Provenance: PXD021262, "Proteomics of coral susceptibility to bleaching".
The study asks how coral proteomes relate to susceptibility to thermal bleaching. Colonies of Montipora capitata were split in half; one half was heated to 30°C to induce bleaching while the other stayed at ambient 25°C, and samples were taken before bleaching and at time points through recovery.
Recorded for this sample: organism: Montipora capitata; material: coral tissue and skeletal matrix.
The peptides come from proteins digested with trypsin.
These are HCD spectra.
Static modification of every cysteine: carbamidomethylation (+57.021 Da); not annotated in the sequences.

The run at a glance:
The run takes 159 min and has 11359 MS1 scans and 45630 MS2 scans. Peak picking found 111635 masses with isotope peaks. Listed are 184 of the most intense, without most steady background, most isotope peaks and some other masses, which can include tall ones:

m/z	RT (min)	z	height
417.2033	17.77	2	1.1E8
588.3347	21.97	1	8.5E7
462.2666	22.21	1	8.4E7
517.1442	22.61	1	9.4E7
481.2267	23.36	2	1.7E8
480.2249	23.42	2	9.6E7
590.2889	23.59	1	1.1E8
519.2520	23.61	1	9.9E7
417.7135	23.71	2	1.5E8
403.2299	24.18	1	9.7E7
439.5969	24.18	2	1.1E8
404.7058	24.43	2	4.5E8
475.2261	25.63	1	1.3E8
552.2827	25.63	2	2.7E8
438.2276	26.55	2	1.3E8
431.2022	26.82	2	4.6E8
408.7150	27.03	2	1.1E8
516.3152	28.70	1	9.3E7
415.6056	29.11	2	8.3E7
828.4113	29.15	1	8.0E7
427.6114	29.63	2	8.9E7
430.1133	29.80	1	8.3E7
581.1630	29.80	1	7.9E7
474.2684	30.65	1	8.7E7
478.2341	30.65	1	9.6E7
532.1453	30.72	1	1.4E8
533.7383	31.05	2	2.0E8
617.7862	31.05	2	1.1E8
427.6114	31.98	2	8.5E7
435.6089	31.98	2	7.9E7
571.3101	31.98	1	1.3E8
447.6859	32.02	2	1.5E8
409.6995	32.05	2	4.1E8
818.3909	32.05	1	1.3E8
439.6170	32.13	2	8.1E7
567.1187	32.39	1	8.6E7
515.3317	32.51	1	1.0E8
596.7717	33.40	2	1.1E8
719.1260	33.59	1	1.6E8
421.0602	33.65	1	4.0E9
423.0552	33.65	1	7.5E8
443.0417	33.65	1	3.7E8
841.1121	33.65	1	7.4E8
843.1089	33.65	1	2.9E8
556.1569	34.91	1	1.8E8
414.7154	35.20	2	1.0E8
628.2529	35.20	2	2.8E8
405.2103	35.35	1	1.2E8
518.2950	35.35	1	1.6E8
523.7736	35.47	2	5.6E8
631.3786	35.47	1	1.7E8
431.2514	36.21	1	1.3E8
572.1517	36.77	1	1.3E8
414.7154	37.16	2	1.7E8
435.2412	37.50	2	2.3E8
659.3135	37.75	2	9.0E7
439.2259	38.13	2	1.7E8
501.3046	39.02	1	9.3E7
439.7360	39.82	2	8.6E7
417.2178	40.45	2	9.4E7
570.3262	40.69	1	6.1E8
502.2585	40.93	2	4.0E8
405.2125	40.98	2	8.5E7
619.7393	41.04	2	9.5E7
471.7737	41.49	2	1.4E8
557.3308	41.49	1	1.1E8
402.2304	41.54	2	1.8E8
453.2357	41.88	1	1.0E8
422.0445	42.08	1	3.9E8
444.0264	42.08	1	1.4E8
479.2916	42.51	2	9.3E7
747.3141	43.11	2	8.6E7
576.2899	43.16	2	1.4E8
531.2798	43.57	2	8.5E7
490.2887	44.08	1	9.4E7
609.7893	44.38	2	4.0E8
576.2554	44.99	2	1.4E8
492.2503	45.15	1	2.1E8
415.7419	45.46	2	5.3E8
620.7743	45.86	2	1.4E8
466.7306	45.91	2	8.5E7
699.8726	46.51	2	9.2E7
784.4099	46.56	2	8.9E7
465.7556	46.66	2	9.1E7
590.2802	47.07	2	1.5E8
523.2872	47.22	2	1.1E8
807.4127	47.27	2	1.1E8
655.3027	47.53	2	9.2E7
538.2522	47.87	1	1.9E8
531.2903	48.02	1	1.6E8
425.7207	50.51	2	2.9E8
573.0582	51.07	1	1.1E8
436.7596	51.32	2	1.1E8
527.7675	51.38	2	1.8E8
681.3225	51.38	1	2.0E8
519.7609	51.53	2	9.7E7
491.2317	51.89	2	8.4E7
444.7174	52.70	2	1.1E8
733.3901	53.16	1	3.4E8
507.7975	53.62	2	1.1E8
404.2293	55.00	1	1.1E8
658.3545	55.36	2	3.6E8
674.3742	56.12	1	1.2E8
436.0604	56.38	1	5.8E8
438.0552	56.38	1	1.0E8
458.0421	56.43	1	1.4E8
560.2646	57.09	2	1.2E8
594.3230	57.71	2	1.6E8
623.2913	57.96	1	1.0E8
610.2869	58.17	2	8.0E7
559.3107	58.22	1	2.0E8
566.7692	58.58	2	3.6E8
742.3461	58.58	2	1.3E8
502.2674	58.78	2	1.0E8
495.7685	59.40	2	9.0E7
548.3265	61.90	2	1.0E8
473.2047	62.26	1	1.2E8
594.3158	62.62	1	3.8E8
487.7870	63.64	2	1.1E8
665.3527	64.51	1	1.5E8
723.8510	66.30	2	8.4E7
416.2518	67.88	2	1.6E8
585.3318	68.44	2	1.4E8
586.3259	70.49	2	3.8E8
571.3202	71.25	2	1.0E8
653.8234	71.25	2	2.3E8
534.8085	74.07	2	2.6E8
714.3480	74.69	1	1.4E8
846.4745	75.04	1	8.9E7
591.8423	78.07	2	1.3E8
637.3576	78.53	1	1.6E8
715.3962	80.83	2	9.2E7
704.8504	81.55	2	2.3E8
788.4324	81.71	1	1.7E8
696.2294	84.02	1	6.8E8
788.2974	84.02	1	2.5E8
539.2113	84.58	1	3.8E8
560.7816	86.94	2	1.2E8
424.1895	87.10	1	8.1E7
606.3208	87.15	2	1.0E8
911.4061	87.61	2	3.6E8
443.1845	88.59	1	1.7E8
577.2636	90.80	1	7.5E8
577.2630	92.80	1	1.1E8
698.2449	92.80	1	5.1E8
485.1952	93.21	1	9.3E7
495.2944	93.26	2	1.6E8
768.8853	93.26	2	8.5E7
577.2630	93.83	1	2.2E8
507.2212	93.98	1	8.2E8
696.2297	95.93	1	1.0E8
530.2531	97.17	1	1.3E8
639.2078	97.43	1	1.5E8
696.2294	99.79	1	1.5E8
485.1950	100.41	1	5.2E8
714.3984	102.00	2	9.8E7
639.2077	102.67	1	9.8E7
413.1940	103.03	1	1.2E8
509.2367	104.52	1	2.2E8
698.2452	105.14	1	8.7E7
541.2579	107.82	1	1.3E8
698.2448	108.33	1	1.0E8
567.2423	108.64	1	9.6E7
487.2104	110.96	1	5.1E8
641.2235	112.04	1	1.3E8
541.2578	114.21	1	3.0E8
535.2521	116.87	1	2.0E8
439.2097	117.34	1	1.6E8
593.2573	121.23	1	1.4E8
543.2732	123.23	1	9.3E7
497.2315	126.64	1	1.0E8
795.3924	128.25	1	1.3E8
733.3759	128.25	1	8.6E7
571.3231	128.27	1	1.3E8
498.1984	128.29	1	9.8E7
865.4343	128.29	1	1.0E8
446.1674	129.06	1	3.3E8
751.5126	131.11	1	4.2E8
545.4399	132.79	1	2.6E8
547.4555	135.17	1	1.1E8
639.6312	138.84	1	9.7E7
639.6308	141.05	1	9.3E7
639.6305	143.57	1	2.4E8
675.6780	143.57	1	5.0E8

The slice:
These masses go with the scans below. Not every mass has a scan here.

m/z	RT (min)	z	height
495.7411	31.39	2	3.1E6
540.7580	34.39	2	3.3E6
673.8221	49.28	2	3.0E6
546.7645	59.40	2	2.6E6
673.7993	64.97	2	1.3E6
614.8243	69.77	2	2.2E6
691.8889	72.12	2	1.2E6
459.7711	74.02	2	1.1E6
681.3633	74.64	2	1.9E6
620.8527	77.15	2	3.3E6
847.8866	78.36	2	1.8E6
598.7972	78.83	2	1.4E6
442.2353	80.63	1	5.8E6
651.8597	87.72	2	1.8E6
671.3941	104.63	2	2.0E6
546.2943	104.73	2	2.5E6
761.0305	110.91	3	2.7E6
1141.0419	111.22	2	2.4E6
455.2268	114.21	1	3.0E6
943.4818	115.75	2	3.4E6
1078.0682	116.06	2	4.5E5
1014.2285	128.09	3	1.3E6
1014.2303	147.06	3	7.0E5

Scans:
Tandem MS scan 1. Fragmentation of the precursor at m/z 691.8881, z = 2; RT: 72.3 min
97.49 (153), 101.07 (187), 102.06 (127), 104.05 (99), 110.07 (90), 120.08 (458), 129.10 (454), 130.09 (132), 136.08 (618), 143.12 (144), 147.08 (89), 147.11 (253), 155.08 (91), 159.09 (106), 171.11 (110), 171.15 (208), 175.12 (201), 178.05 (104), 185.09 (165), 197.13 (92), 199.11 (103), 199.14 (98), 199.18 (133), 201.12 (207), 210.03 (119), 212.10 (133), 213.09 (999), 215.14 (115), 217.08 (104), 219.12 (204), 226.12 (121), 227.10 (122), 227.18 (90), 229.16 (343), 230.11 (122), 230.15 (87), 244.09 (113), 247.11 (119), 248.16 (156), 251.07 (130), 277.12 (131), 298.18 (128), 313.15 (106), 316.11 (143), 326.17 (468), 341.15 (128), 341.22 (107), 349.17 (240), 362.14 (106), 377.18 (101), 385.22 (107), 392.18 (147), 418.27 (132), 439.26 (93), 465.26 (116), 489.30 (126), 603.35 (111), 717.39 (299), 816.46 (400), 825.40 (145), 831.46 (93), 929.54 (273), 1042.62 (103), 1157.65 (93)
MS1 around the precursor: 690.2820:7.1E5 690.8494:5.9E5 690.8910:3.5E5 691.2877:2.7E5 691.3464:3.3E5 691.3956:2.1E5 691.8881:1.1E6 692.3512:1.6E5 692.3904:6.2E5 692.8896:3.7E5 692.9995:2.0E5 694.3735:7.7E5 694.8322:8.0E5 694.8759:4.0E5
Putative peptide: GAPDILVNNAGITK
P(correct): 99%
Ions assigned: 101.07 (a2) | 129.10 (y1-H2O) | 130.09 (y1-NH3) | 147.11 (y1) | 226.12 (b3) | 230.15 (y2-H2O) | 248.16 (y2) | 313.15 (a4) | 326.17 (internal PDI) | 341.15 (b4) | 418.27 (y4) | 439.26 (internal PDIL) | 489.30 (y5) | 603.35 (y6) | 717.39 (y7) | 816.46 (y8) | 929.54 (y9) | 1042.62 (y10) | 1157.65 (y11)

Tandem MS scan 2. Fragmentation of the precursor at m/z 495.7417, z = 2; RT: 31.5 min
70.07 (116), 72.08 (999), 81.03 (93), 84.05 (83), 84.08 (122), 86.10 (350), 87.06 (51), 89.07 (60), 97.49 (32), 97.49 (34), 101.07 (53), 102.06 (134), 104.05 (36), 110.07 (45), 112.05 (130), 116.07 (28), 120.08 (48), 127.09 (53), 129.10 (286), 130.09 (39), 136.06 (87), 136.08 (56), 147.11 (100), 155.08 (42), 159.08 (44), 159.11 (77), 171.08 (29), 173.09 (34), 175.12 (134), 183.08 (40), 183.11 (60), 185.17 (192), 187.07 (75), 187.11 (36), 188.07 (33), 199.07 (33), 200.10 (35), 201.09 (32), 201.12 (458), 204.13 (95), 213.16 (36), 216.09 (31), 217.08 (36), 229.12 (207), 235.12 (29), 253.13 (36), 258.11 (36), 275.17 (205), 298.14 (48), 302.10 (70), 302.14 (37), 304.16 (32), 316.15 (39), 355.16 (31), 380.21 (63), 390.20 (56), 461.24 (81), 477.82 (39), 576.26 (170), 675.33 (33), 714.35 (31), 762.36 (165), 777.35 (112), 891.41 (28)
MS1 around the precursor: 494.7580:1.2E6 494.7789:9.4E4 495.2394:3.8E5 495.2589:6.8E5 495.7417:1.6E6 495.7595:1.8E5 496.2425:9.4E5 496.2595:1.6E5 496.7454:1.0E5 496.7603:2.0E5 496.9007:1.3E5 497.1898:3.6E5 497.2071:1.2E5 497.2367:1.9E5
Putative peptide: VESVDADAGK
P(correct): 99%
Ions assigned: 72.08 (immonium V) | 84.05 (immonium E-H2O) | 84.08 (immonium K-NH3) | 102.06 (immonium E) | 129.10 (y1-H2O) | 130.09 (y1-NH3) | 147.11 (y1) | 159.08 (internal DA-CO) | 187.07 (internal DA) | 187.11 (y2-NH3) | 199.07 (internal ES-H2O) | 201.12 (a2) | 204.13 (y2) | 217.08 (internal ES) | 229.12 (b2) | 258.11 (internal ADA) | 275.17 (y3) | 298.14 (b3-H2O) | 302.10 (internal DAD) | 302.14 (internal SVD) | 316.15 (b3) | 390.20 (y4) | 461.24 (y5) | 576.26 (y6) | 675.33 (y7) | 762.36 (y8) | 891.41 (y9)

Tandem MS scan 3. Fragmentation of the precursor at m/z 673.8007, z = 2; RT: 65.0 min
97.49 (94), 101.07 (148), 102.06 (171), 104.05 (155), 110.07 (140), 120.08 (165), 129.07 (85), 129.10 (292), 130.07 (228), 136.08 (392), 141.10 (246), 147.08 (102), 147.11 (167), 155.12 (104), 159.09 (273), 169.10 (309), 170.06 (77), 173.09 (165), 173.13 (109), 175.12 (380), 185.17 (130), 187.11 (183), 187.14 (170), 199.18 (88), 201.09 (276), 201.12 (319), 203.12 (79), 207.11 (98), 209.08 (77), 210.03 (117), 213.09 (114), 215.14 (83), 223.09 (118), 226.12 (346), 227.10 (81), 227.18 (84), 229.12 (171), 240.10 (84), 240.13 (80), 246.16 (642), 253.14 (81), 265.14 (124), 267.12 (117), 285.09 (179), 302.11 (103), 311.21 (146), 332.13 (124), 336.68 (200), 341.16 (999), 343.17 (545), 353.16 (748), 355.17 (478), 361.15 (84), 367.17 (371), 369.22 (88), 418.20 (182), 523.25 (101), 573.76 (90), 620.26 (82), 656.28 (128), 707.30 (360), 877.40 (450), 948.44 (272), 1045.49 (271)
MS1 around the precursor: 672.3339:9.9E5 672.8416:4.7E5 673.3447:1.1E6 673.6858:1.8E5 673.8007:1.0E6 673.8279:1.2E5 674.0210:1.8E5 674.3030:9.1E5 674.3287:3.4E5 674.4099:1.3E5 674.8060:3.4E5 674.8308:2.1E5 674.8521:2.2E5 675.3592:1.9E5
Putative peptide: WDPAGLSSDGDAR
P(correct): 90%
Ions assigned: 159.09 (immonium W) | 175.12 (y1) | 226.12 (internal PAG) | 246.16 (y2) | 302.11 (b2) | 343.17 (y3-H2O) | 418.20 (y4) | 523.25 (y11(2+)) | 620.26 (y6) | 707.30 (y7) | 877.40 (y9) | 948.44 (y10) | 1045.49 (y11)

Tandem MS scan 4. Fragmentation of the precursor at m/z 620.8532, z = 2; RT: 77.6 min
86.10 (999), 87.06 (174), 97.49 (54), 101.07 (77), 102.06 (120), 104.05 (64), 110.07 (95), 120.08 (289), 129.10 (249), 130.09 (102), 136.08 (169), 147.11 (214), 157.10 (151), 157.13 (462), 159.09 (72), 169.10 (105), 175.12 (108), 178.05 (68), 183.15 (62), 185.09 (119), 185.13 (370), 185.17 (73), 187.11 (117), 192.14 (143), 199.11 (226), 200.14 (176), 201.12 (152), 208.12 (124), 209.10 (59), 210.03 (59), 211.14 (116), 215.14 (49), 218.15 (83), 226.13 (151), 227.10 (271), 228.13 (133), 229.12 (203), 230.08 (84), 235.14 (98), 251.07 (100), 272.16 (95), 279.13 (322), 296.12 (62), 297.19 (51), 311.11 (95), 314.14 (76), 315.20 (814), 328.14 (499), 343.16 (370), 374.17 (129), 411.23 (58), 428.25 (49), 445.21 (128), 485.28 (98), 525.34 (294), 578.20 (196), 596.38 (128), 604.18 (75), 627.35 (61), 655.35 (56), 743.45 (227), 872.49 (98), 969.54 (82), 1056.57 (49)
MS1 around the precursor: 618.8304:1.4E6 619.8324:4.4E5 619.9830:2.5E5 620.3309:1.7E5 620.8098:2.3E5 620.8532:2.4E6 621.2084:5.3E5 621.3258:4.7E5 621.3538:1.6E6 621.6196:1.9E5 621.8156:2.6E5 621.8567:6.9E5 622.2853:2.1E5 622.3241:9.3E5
Putative peptide: ALSPEFAPLPAK
P(correct): 99%
Ions assigned: 86.10 (immonium L/I) | 102.06 (immonium E) | 120.08 (immonium F) | 129.10 (y1-H2O) | 130.09 (y1-NH3) | 147.11 (y1) | 157.10 (internal SP-CO) | 157.13 (a2) | 169.10 (internal AP) | 183.15 (internal PL-CO) | 185.09 (internal SP) | 185.13 (b2) | 199.11 (internal PE-CO) | 200.14 (y2-H2O) | 201.12 (y2-NH3) | 211.14 (internal PL) | 218.15 (y2) | 227.10 (internal PE) | 272.16 (b3) | 296.12 (internal SPE-H2O) | 297.19 (y3-H2O) | 314.14 (internal SPE) | 315.20 (y3) | 374.17 (internal PEF) | 445.21 (internal PEFA) | 485.28 (y9(2+)) | 525.34 (y5) | 596.38 (y6) | 655.35 (internal PEFAPL) | 743.45 (y7) | 872.49 (y8) | 969.54 (y9) | 1056.57 (y10)

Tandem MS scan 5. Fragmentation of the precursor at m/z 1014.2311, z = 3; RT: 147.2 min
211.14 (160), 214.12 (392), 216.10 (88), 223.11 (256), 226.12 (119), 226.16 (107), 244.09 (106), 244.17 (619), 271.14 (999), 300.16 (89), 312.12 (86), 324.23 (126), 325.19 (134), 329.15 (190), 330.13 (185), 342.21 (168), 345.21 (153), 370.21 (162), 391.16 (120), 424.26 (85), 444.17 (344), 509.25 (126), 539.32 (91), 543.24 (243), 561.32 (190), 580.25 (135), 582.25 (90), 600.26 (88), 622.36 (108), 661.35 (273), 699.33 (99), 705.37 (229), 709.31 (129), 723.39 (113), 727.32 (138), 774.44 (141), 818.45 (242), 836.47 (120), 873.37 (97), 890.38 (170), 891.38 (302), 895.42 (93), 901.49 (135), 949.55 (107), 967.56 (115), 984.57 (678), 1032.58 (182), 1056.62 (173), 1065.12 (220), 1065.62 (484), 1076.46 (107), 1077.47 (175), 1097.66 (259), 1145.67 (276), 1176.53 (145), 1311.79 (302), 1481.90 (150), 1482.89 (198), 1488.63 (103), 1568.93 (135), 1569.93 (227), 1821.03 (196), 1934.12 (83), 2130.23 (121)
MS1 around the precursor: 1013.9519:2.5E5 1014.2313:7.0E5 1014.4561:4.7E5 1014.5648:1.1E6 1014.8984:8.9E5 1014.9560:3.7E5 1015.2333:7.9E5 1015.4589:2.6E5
Putative peptide: VSLVLNDKVLRDELEGLVQNYVQNGPK with an M+1 precursor
P(correct): 50%
Competing matches: something else (prob. 50%)
Ions assigned: 226.16 (y2-H2O) | 244.17 (y2) | 723.39 (b7-H2O)

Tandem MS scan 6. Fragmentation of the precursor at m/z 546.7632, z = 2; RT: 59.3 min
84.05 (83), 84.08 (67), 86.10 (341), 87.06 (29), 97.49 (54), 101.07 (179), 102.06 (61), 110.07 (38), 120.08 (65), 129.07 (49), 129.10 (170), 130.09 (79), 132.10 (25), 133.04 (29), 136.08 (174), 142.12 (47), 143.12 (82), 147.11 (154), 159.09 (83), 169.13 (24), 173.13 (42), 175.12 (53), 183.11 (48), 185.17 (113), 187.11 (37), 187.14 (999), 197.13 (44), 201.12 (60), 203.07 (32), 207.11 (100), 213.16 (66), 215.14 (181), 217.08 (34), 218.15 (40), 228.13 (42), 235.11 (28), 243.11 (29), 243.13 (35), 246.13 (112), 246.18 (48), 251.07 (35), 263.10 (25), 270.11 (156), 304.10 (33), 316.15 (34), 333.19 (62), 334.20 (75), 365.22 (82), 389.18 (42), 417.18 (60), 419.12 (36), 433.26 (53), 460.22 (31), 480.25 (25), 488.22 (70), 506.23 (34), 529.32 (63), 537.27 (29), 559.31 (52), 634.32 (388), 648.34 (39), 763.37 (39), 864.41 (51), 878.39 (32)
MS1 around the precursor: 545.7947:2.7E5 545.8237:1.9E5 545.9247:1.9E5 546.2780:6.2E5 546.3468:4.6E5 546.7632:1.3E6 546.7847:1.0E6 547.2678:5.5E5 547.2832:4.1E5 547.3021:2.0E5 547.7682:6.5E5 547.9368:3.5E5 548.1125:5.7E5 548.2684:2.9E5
Putative peptide: TIEDPGDFAK
P(correct): 99%
Ions assigned: 84.05 (immonium E-H2O) | 84.08 (immonium K-NH3) | 86.10 (immonium L/I) | 102.06 (immonium E) | 120.08 (immonium F) | 129.10 (y1-H2O) | 130.09 (y1-NH3) | 147.11 (y1) | 187.14 (a2) | 197.13 (b2-H2O) | 201.12 (y2-NH3) | 215.14 (b2) | 218.15 (y2) | 235.11 (internal DF-CO) | 243.13 (internal IE) | 263.10 (internal DF) | 270.11 (internal DPG) | 365.22 (y3) | 417.18 (internal PGDF) | 480.25 (y4) | 488.22 (internal PGDFA) | 537.27 (y5) | 634.32 (y6) | 878.39 (y8)

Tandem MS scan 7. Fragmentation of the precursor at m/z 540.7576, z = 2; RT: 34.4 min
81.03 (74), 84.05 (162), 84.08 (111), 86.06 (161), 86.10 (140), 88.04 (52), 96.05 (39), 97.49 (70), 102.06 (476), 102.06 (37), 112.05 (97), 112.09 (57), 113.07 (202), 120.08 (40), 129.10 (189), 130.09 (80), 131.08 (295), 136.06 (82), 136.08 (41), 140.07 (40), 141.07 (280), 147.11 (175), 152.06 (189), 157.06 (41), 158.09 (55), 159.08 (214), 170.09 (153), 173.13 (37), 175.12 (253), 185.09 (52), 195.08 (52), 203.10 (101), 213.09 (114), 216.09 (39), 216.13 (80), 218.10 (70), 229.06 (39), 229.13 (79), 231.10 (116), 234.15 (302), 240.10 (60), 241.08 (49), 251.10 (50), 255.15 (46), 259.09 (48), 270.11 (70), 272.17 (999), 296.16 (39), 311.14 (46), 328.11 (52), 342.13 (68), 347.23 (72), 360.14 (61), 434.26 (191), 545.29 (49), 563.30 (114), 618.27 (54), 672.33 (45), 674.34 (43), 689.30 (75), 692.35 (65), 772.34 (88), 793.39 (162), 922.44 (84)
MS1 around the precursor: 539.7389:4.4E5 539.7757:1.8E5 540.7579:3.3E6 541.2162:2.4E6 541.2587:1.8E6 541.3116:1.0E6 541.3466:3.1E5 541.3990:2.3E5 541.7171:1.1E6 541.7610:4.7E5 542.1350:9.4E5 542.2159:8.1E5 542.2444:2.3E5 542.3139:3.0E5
Putative peptide: GTETEESLSK
P(correct): 99%
Ions assigned: 84.05 (immonium E-H2O) | 84.08 (immonium K-NH3) | 86.10 (immonium L/I) | 102.06 (immonium E) | 129.10 (y1-H2O) | 130.09 (y1-NH3) | 131.08 (a2) | 141.07 (b2-H2O) | 147.11 (y1) | 159.08 (b2) | 216.13 (y2-H2O) | 234.15 (y2) | 270.11 (b3-H2O) | 342.13 (internal ETE-H2O) | 347.23 (y3) | 360.14 (internal ETE) | 434.26 (y4) | 545.29 (y5-H2O) | 563.30 (y5) | 674.34 (y6-H2O) | 692.35 (y6) | 793.39 (y7) | 922.44 (y8)

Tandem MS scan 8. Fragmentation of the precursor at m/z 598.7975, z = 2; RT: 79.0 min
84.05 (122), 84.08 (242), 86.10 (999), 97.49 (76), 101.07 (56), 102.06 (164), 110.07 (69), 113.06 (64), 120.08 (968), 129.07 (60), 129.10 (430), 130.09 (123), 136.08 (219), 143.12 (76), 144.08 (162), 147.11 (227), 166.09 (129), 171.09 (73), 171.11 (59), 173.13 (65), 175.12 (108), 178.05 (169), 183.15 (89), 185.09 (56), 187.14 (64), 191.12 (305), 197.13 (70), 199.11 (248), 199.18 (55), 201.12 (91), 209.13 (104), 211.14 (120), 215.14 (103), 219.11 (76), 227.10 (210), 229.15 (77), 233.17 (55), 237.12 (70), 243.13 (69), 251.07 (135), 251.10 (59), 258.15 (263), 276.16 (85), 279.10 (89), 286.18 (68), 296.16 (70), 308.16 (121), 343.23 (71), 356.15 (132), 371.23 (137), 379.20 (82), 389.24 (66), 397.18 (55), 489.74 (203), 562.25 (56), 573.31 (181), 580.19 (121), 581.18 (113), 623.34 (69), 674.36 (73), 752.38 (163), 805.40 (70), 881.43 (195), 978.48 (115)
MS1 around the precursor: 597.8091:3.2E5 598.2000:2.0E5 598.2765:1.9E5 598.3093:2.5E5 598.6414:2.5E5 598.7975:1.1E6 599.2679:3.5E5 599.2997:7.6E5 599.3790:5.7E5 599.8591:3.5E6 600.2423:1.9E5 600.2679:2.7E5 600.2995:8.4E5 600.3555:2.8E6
Putative peptide: FAPEESFLEK
P(correct): 98%
Ions assigned: 84.05 (immonium E-H2O) | 84.08 (immonium K-NH3) | 86.10 (immonium L/I) | 102.06 (immonium E) | 120.08 (immonium F) | 129.10 (y1-H2O) | 130.09 (y1-NH3) | 147.11 (y1) | 191.12 (a2) | 199.11 (internal PE-CO) | 215.14 (internal LE-CO) | 219.11 (b2) | 227.10 (internal PE) | 243.13 (internal LE) | 258.15 (y2-H2O) | 276.16 (y2) | 356.15 (internal PEE) | 371.23 (y3-H2O) | 389.24 (y3) | 489.74 (y8(2+)) | 623.34 (y5) | 752.38 (y6) | 881.43 (y7) | 978.48 (y8)

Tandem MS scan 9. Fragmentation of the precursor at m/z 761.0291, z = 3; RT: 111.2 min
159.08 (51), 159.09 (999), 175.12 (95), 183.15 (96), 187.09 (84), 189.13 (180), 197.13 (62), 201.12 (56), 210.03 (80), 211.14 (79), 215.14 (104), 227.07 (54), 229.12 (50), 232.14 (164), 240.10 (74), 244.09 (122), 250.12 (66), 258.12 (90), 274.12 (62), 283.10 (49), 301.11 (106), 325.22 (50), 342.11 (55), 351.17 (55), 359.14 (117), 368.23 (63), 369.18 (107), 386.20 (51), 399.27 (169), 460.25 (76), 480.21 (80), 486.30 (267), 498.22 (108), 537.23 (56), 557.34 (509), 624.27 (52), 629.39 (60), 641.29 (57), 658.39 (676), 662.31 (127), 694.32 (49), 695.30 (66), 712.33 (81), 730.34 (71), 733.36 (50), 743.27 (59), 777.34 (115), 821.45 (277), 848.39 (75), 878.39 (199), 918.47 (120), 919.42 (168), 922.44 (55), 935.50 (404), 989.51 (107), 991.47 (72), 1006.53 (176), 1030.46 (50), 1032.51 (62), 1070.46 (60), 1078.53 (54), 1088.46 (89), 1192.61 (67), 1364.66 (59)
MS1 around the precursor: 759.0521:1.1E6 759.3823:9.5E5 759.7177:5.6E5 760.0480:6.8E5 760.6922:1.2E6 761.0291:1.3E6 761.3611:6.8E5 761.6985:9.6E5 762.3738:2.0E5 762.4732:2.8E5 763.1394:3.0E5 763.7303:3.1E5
Putative peptide: QDGLTGSAWGDWSLYTASPLR
P(correct): 70%
Competing matches: something else (prob. 30%)
Ions assigned: 159.09 (immonium W) | 175.12 (y1) | 227.07 (b2-NH3) | 244.09 (b2) | 283.10 (b3-H2O) | 301.11 (b3) | 359.14 (internal WGD) | 368.23 (y3-NH3) | 498.22 (b5-NH3) | 641.29 (b7-H2O) | 712.33 (b8-H2O) | 730.34 (b8) | 1070.46 (b11-H2O) | 1088.46 (b11)

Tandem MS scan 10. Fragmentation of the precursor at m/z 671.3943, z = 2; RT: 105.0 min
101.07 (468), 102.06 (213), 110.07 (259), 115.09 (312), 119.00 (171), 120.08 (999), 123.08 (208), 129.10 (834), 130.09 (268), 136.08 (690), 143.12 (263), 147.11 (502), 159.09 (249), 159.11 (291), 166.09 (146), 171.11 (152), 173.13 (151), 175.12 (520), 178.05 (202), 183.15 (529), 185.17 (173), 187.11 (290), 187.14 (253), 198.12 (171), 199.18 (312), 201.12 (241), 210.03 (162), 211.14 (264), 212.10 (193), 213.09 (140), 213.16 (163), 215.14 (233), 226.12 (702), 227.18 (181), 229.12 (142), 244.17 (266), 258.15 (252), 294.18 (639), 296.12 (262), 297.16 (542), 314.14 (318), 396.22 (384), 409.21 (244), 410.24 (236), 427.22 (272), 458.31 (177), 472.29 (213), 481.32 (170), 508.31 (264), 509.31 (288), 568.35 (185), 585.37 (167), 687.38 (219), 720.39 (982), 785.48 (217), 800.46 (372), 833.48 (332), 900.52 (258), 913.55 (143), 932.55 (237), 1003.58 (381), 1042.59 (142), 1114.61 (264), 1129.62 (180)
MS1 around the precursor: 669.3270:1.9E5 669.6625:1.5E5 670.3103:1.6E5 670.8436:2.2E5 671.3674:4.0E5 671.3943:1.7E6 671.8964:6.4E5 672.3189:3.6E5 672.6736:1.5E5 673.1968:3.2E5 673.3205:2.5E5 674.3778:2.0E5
Putative peptide: LPQAVLPDTIFK
P(correct): 99%
Ions assigned: 101.07 (immonium Q) | 120.08 (immonium F) | 129.10 (y1-H2O) | 130.09 (y1-NH3) | 147.11 (y1) | 183.15 (a2) | 211.14 (b2) | 294.18 (y2) | 296.12 (internal PDT-H2O) | 297.16 (internal PQA) | 314.14 (internal PDT) | 396.22 (internal PQAV) | 410.24 (b4) | 427.22 (internal LPDT) | 481.32 (a5) | 508.31 (y4) | 509.31 (b5) | 720.39 (y6) | 833.48 (y7) | 932.55 (y8) | 1003.58 (y9) | 1114.61 (y10-NH3)

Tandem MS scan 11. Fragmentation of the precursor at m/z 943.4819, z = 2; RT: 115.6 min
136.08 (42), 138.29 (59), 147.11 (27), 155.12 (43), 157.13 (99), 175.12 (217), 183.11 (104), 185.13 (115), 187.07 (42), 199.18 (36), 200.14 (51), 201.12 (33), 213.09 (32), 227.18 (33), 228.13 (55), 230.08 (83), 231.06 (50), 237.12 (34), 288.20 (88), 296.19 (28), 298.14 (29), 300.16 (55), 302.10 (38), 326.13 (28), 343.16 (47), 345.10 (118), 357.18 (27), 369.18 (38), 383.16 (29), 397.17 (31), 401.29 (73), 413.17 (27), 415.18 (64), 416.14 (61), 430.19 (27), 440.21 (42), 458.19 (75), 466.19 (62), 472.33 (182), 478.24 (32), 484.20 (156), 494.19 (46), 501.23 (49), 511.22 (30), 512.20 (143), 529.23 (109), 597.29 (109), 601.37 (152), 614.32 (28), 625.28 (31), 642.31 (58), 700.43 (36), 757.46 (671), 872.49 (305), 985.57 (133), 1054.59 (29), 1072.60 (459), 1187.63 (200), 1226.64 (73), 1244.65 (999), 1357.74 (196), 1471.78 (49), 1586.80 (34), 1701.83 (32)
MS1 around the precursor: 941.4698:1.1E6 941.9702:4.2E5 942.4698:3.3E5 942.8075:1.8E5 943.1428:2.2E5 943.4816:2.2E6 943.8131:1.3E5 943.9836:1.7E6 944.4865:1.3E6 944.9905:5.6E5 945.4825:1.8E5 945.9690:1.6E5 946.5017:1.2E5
Putative peptide: LADDNLGDSLDGVEALIR
P(correct): 99%
Ions assigned: 157.13 (a2) | 175.12 (y1) | 183.11 (internal SL-H2O) | 185.13 (b2) | 187.07 (internal AD) | 199.18 (internal LI-CO) | 200.14 (internal NL-CO) | 201.12 (internal SL) | 227.18 (internal LI) | 228.13 (internal NL) | 230.08 (internal DN) | 231.06 (internal DD) | 288.20 (y2) | 300.16 (b3) | 302.10 (internal ADD) | 343.16 (internal DNL) | 345.10 (internal DDN) | 357.18 (internal GVEA) | 397.17 (b4-H2O) | 401.29 (y3) | 415.18 (b4) | 416.14 (internal ADDN) | 458.19 (internal DDNL) | 472.33 (y4) | 501.23 (a5) | 511.22 (b5-H2O) | 512.20 (b5-NH3) | 529.23 (b5) | 601.37 (y5) | 614.32 (y12-NH3(2+)) | 625.28 (b6-NH3) | 642.31 (b6) | 700.43 (y6) | 757.46 (y7) | 872.49 (y8) | 985.57 (y9) | 1054.59 (y10-H2O) | 1072.60 (y10) | 1187.63 (y11) | 1226.64 (y12-H2O) | 1244.65 (y12) | 1357.74 (y13) | 1471.78 (y14) | 1586.80 (y15) | 1701.83 (y16)

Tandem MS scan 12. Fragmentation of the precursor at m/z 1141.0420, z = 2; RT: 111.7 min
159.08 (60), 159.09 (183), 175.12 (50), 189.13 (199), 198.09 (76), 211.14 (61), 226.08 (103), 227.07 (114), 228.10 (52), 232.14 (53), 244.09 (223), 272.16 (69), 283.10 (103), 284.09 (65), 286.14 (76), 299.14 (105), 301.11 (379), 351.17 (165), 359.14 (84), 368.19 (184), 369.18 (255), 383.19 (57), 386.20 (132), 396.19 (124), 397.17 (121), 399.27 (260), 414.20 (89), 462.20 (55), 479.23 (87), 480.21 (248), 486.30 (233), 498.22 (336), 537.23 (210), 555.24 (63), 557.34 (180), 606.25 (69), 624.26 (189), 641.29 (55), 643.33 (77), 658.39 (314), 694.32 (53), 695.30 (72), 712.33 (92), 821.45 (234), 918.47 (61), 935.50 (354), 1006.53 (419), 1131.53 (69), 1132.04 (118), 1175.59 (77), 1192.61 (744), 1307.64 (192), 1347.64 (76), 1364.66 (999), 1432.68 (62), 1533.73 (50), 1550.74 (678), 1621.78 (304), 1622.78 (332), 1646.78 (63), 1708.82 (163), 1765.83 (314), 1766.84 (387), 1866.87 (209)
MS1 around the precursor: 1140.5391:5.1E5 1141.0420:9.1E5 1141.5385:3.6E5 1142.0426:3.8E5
Putative peptide: QDGLTGSAWGDWSLYTASPLR
P(correct): 90%
Ions assigned: 159.09 (immonium W) | 175.12 (y1) | 226.08 (b2-H2O) | 227.07 (b2-NH3) | 244.09 (b2) | 272.16 (internal GLT) | 283.10 (b3-H2O) | 284.09 (b3-NH3) | 286.14 (internal DGL) | 301.11 (b3) | 359.14 (internal WGD) | 386.20 (a4) | 396.19 (b4-H2O) | 397.17 (b4-NH3) | 414.20 (b4) | 498.22 (b5-NH3) | 555.24 (b6-NH3) | 641.29 (b7-H2O) | 712.33 (b8-H2O) | 1132.04 (precursor-H2O(2+))

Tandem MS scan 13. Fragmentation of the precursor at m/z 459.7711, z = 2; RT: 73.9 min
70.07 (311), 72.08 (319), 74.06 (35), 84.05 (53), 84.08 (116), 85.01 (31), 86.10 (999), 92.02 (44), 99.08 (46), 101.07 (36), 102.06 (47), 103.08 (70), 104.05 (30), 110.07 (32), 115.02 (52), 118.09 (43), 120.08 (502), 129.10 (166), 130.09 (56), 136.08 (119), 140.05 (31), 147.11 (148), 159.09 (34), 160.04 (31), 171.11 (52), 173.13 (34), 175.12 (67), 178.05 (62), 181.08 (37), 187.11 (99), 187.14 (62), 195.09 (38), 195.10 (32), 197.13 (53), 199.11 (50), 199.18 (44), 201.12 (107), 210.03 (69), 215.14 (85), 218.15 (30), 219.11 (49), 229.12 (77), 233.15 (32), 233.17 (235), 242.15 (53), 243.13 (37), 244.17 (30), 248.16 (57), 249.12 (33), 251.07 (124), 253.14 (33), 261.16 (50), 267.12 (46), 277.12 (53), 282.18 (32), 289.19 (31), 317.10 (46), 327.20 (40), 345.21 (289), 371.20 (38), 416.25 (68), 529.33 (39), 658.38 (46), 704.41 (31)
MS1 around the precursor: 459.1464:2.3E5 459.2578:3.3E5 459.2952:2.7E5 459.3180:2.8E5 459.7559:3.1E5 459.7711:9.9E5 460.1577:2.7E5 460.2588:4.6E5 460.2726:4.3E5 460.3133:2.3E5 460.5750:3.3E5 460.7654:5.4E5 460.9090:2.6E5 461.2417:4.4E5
Putative peptide: LFELAPTK
P(correct): 99%
Ions assigned: 70.07 (immonium P) | 74.06 (immonium T) | 84.05 (immonium E-H2O) | 84.08 (immonium K-NH3) | 86.10 (immonium L/I) | 102.06 (immonium E) | 120.08 (immonium F) | 129.10 (y1-H2O) | 130.09 (y1-NH3) | 147.11 (y1) | 171.11 (internal PT-CO) | 199.11 (internal PT) | 215.14 (internal EL-CO) | 233.17 (a2) | 243.13 (internal EL) | 248.16 (y2) | 249.12 (internal FE-CO) | 261.16 (b2) | 277.12 (internal FE) | 282.18 (internal LAP) | 327.20 (y3-H2O) | 345.21 (y3) | 416.25 (y4) | 529.33 (y5) | 658.38 (y6)

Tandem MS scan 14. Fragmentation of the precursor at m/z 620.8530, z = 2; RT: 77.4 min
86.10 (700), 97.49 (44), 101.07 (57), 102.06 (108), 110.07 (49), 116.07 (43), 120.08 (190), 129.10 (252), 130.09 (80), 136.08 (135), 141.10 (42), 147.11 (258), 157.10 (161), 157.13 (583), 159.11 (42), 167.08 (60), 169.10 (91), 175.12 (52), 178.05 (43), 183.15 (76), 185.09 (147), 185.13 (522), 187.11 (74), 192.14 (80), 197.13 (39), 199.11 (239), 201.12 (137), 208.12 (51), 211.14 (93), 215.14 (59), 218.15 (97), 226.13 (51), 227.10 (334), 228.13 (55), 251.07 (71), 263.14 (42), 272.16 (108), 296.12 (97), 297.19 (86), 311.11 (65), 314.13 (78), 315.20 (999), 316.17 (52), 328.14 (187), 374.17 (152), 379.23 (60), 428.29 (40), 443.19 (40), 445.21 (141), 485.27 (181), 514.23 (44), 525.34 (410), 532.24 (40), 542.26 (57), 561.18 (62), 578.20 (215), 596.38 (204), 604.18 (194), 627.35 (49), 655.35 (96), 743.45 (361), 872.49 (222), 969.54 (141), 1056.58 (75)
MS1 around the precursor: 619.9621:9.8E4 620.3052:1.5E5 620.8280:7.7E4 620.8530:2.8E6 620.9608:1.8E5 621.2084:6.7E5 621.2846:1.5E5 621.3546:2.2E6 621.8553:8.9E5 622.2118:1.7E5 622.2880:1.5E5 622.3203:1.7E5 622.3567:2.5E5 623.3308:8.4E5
The same precursor as scan 4 and at about the same time. Shared peaks include scan 4's y3, y5, y6, y7, y8, y9, y9(2+) and y10.
Putative peptide: ALSPEFAPLPAK
P(correct): 99%
Ions assigned: 86.10 (immonium L/I) | 102.06 (immonium E) | 120.08 (immonium F) | 129.10 (y1-H2O) | 130.09 (y1-NH3) | 141.10 (internal AP-CO) | 147.11 (y1) | 157.10 (internal SP-CO) | 157.13 (a2) | 167.08 (internal SP-H2O) | 169.10 (internal AP) | 183.15 (internal PL-CO) | 185.09 (internal SP) | 185.13 (b2) | 199.11 (internal PE-CO) | 201.12 (y2-NH3) | 211.14 (internal PL) | 218.15 (y2) | 227.10 (internal PE) | 272.16 (b3) | 296.12 (internal SPE-H2O) | 297.19 (y3-H2O) | 314.13 (internal SPE) | 315.20 (y3) | 316.17 (internal FAP) | 374.17 (internal PEF) | 379.23 (internal APLP) | 428.29 (y4) | 445.21 (internal PEFA) | 485.27 (y9(2+)) | 525.34 (y5) | 542.26 (internal PEFAP) | 596.38 (y6) | 655.35 (internal PEFAPL) | 743.45 (y7) | 872.49 (y8) | 969.54 (y9) | 1056.58 (y10)

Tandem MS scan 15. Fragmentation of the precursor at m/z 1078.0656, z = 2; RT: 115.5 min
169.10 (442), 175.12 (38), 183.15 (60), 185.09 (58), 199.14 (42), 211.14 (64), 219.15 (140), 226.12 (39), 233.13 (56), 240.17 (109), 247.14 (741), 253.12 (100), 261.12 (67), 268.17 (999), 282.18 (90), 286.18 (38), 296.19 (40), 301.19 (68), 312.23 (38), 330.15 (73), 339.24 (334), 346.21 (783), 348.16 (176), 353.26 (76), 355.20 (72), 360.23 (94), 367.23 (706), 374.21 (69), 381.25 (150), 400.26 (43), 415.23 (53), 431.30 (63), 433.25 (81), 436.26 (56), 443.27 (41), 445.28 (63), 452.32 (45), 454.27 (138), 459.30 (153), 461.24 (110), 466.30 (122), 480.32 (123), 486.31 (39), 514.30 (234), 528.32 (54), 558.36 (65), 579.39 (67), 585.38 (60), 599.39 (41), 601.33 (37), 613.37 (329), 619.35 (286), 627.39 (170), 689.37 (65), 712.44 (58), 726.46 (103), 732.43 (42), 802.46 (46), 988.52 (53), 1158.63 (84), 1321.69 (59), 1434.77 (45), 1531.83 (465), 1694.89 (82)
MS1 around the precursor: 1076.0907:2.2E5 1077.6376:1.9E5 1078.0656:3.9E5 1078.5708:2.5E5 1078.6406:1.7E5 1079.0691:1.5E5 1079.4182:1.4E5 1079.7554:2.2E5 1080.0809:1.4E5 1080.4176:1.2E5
Putative peptide: no peptide assigned

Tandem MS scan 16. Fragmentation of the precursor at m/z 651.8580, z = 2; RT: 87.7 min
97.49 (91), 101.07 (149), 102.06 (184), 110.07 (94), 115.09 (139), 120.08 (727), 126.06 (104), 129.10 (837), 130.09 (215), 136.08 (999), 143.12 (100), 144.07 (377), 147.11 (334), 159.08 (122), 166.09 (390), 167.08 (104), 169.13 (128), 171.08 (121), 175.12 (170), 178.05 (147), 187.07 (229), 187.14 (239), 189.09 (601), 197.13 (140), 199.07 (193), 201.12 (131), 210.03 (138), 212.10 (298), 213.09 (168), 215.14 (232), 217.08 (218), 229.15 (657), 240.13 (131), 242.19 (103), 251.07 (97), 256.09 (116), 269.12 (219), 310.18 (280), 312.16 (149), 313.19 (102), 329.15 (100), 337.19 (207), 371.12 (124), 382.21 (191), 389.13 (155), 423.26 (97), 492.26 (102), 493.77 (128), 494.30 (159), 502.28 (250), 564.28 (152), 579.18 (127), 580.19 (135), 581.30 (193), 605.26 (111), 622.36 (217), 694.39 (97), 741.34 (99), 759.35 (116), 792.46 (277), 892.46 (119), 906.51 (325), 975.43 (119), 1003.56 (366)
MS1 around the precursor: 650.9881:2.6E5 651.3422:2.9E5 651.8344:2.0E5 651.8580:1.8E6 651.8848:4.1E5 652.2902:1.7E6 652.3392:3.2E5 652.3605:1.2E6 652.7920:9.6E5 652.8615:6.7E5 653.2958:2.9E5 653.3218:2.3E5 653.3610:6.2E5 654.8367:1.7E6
Putative peptide: ADIPNGIQALYK
P(correct): 99%
Ions assigned: 101.07 (immonium Q) | 129.10 (y1-H2O) | 130.09 (y1-NH3) | 136.08 (immonium Y) | 147.11 (y1) | 159.08 (a2) | 187.07 (b2) | 269.12 (internal PNG) | 310.18 (y2) | 313.19 (internal IQA) | 382.21 (internal IPNG) | 423.26 (y3) | 493.77 (y9-NH3(2+)) | 494.30 (y4) | 502.28 (y9(2+)) | 581.30 (internal PNGIQA) | 622.36 (y5) | 792.46 (y7) | 906.51 (y8) | 1003.56 (y9)

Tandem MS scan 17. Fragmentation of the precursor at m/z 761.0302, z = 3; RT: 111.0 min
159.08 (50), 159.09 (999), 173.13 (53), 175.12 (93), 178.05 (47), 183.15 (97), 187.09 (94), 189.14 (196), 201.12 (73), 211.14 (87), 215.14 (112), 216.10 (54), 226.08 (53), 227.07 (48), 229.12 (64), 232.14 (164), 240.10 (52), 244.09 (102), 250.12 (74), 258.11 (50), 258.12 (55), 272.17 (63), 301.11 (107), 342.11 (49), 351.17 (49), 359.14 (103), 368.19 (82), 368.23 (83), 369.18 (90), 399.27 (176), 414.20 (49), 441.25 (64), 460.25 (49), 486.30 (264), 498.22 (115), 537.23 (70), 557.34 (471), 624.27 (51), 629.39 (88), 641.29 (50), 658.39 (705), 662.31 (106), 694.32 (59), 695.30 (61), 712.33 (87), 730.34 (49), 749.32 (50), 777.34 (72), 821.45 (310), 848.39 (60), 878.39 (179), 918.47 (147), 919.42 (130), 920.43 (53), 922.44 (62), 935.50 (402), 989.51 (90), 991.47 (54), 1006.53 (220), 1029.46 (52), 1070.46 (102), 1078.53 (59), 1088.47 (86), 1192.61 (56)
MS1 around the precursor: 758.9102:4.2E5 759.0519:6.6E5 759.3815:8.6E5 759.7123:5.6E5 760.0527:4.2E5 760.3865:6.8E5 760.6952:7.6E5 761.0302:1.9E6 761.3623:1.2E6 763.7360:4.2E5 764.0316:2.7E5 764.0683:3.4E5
The same neutral mass as scan 12, in a different charge state. Shared peaks include scan 12's b2, b3, b4 and y1.
Putative peptide: QDGLTGSAWGDWSLYTASPLR
P(correct): 75%
Competing matches: something else (prob. 25%)
Ions assigned: 159.09 (immonium W) | 175.12 (y1) | 216.10 (a2) | 226.08 (b2-H2O) | 227.07 (b2-NH3) | 244.09 (b2) | 301.11 (b3) | 359.14 (internal WGD) | 368.23 (y3-NH3) | 414.20 (b4) | 498.22 (b5-NH3) | 641.29 (b7-H2O) | 712.33 (b8-H2O) | 730.34 (b8) | 1070.46 (b11-H2O) | 1088.47 (b11)

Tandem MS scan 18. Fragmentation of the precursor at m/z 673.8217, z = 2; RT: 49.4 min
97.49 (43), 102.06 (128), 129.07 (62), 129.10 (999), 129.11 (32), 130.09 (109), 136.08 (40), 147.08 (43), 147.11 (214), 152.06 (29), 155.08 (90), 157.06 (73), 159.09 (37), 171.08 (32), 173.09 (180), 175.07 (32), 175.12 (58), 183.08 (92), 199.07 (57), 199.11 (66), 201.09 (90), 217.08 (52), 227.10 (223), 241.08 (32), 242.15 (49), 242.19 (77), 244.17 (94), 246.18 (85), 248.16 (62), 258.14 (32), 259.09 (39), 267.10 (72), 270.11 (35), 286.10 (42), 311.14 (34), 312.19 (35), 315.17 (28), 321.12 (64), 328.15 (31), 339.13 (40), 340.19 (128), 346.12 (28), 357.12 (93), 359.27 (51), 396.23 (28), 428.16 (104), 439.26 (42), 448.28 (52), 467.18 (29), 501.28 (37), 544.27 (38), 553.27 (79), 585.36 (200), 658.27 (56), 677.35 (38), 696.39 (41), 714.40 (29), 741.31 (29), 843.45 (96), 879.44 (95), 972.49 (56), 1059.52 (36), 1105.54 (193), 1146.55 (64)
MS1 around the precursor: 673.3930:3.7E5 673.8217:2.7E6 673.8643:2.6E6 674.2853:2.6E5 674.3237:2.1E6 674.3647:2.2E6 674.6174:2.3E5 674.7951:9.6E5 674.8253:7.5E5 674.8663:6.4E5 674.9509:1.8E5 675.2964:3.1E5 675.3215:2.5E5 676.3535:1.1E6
Putative peptide: EASSEEEPEIVK
P(correct): 99%
Ions assigned: 102.06 (a1) | 129.10 (y1-H2O) | 130.09 (y1-NH3) | 147.11 (y1) | 173.09 (a2) | 183.08 (b2-H2O) | 201.09 (b2) | 246.18 (y2) | 270.11 (b3-H2O) | 340.19 (internal PEI) | 346.12 (internal SEE) | 359.27 (y3) | 439.26 (internal PEIV) | 585.36 (y5) | 696.39 (y6-H2O) | 714.40 (y6) | 843.45 (y7) | 972.49 (y8) | 1059.52 (y9) | 1146.55 (y10)

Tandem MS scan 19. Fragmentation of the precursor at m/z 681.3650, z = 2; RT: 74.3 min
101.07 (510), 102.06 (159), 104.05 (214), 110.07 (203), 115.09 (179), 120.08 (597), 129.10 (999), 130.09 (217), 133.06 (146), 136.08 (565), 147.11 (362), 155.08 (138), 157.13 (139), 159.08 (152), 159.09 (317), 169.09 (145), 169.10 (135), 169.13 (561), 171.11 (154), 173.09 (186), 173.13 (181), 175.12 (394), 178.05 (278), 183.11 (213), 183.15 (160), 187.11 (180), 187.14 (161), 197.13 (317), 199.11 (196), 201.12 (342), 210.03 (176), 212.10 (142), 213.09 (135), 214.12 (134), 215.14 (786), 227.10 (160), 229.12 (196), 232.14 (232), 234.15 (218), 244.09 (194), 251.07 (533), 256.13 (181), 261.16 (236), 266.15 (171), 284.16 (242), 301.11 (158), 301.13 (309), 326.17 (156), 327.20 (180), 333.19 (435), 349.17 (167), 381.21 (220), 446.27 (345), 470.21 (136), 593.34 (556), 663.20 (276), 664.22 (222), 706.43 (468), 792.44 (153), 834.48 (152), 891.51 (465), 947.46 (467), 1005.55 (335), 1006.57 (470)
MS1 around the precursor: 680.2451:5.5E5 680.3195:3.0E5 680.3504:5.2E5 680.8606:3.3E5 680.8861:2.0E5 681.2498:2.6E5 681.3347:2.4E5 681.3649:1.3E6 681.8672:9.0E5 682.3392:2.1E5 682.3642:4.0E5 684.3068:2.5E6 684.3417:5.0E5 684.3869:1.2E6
Putative peptide: INENGQLFITGR
P(correct): 99%
Ions assigned: 101.07 (immonium Q) | 102.06 (immonium E) | 120.08 (immonium F) | 175.12 (y1) | 232.14 (y2) | 301.11 (internal ENG) | 333.19 (y3) | 446.27 (y4) | 593.34 (y5) | 706.43 (y6) | 834.48 (y7) | 891.51 (y8) | 1005.55 (y9)

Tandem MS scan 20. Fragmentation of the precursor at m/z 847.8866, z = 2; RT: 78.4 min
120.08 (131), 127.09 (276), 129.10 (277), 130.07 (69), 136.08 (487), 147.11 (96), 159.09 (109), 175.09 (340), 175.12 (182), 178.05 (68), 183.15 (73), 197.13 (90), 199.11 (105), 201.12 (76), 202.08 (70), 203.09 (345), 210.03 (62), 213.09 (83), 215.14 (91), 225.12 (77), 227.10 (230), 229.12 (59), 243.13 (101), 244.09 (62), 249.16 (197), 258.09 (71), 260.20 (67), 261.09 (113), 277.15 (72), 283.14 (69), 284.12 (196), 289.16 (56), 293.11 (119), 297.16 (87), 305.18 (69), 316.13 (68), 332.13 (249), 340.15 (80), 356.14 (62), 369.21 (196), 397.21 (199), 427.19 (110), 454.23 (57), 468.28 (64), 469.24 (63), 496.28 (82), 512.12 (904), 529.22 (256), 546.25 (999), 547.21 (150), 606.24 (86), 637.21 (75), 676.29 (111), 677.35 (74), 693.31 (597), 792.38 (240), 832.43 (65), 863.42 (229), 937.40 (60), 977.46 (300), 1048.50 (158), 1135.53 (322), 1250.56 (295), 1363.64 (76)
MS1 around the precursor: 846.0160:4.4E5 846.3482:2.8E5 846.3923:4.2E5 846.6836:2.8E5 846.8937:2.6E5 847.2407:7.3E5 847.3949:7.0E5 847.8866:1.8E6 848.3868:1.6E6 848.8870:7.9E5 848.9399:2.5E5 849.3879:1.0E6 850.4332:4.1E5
Putative peptide: AMELDSANAVFPCNR
P(correct): 99%
Ions assigned: 120.08 (immonium F) | 175.09 (a2) | 175.12 (y1) | 201.12 (internal LD-CO) | 203.09 (b2) | 215.14 (internal EL-CO) | 225.12 (internal EL-H2O) | 229.12 (internal LD) | 243.13 (internal EL) | 258.09 (internal PC) | 261.09 (internal ME) | 289.16 (y2) | 332.13 (b3) | 529.22 (y4-NH3) | 546.25 (y4) | 676.29 (y5-NH3) | 693.31 (y5) | 792.38 (y6) | 863.42 (y7) | 977.46 (y8) | 1048.50 (y9) | 1135.53 (y10) | 1250.56 (y11) | 1363.64 (y12)

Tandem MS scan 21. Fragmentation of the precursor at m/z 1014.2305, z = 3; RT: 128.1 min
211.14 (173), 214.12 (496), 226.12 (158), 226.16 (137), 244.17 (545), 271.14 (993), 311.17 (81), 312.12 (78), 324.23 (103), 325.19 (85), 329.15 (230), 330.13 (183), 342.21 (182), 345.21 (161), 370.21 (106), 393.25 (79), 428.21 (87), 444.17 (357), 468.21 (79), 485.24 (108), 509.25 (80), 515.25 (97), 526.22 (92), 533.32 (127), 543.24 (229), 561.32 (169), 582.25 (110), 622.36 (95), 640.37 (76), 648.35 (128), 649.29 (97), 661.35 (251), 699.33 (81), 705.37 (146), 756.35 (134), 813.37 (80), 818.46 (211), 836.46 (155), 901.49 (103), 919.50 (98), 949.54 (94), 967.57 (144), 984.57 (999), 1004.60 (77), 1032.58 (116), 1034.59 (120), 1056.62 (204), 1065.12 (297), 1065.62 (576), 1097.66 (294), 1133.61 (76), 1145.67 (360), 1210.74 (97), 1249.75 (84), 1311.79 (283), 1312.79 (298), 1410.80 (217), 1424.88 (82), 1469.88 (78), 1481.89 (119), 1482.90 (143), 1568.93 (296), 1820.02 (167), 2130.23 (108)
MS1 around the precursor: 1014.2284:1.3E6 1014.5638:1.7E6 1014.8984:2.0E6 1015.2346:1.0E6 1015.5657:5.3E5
Putative peptide: VSLVLNDKVLRDELEGLVQNYVQNGPK with an M+1 precursor
P(correct): 45%
Competing matches: something else (prob. 55%)
Ions assigned: 226.16 (y2-H2O) | 244.17 (y2)

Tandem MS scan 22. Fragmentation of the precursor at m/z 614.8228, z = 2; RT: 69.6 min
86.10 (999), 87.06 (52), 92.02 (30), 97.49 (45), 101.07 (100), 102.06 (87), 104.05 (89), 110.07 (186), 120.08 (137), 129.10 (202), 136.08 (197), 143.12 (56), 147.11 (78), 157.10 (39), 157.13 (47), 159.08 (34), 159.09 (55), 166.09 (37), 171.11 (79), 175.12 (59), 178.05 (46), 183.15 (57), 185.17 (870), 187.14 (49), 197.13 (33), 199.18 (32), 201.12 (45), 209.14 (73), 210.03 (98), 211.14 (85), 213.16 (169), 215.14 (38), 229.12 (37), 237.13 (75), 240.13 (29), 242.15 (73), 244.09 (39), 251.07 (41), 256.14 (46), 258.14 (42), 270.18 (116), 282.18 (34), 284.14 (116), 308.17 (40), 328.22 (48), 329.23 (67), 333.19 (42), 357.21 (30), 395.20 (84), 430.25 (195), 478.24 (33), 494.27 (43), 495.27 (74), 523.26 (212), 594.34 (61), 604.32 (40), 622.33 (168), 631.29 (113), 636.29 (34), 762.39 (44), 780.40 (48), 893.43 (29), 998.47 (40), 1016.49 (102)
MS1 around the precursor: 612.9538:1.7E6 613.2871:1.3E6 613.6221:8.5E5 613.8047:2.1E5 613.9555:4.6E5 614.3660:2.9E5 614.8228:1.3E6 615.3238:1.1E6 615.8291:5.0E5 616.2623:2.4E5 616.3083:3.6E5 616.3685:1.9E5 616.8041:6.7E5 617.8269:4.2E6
Putative peptide: no reliable match

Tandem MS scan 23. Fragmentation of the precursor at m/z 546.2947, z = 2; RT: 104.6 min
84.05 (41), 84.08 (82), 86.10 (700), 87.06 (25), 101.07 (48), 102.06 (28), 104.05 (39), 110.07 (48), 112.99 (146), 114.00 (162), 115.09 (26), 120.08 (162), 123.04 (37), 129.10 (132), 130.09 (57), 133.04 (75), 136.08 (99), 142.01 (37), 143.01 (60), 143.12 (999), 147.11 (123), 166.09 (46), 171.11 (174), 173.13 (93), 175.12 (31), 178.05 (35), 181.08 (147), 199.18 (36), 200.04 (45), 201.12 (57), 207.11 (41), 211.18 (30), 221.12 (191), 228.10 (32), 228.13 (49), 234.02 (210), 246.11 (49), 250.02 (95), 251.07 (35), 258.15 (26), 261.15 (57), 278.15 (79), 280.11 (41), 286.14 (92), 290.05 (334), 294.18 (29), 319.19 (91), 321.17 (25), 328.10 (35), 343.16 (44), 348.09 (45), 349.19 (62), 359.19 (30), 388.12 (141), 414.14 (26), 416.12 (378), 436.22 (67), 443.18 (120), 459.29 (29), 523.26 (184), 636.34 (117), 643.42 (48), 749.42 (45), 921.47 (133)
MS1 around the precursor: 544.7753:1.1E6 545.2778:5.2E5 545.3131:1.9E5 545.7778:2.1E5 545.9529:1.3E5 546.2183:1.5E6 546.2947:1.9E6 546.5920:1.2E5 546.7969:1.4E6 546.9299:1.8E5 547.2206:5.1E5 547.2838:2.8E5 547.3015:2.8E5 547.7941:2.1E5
Putative peptide: GIGDLISSAMK
P(correct): 99%
Ions assigned: 84.08 (immonium K-NH3) | 86.10 (immonium L/I) | 104.05 (immonium M) | 129.10 (y1-H2O) | 130.09 (y1-NH3) | 143.12 (a2) | 147.11 (y1) | 171.11 (b2) | 173.13 (internal IS-CO) | 201.12 (internal IS) | 228.10 (internal SSA-H2O) | 228.13 (b3) | 246.11 (internal SSA) | 278.15 (y2) | 286.14 (internal IGD) | 343.16 (b4) | 349.19 (y3) | 359.19 (internal ISSA) | 436.22 (y4) | 523.26 (y5) | 636.34 (y6) | 749.42 (y7) | 921.47 (y9)

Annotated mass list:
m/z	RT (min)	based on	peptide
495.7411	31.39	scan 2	VESVDADAGK
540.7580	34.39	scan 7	GTETEESLSK
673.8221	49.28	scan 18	EASSEEEPEIVK
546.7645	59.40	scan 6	TIEDPGDFAK
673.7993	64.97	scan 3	WDPAGLSSDGDAR
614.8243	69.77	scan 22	unlabelled
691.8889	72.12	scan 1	GAPDILVNNAGITK
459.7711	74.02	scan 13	LFELAPTK
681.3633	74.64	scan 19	INENGQLFITGR
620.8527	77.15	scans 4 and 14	ALSPEFAPLPAK
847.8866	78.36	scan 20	AMELDSANAVFPCNR
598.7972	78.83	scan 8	FAPEESFLEK
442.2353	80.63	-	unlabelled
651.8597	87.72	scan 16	ADIPNGIQALYK
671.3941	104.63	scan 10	LPQAVLPDTIFK
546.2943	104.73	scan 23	GIGDLISSAMK
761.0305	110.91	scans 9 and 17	QDGLTGSAWGDWSLYTASPLR (uncertain)
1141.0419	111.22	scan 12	QDGLTGSAWGDWSLYTASPLR
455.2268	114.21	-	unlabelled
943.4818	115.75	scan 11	LADDNLGDSLDGVEALIR
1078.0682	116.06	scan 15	unlabelled
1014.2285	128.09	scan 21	VSLVLNDKVLRDELEGLVQNYVQNGPK with an M+1 precursor (only a guess)
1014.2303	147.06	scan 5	VSLVLNDKVLRDELEGLVQNYVQNGPK with an M+1 precursor (only a guess)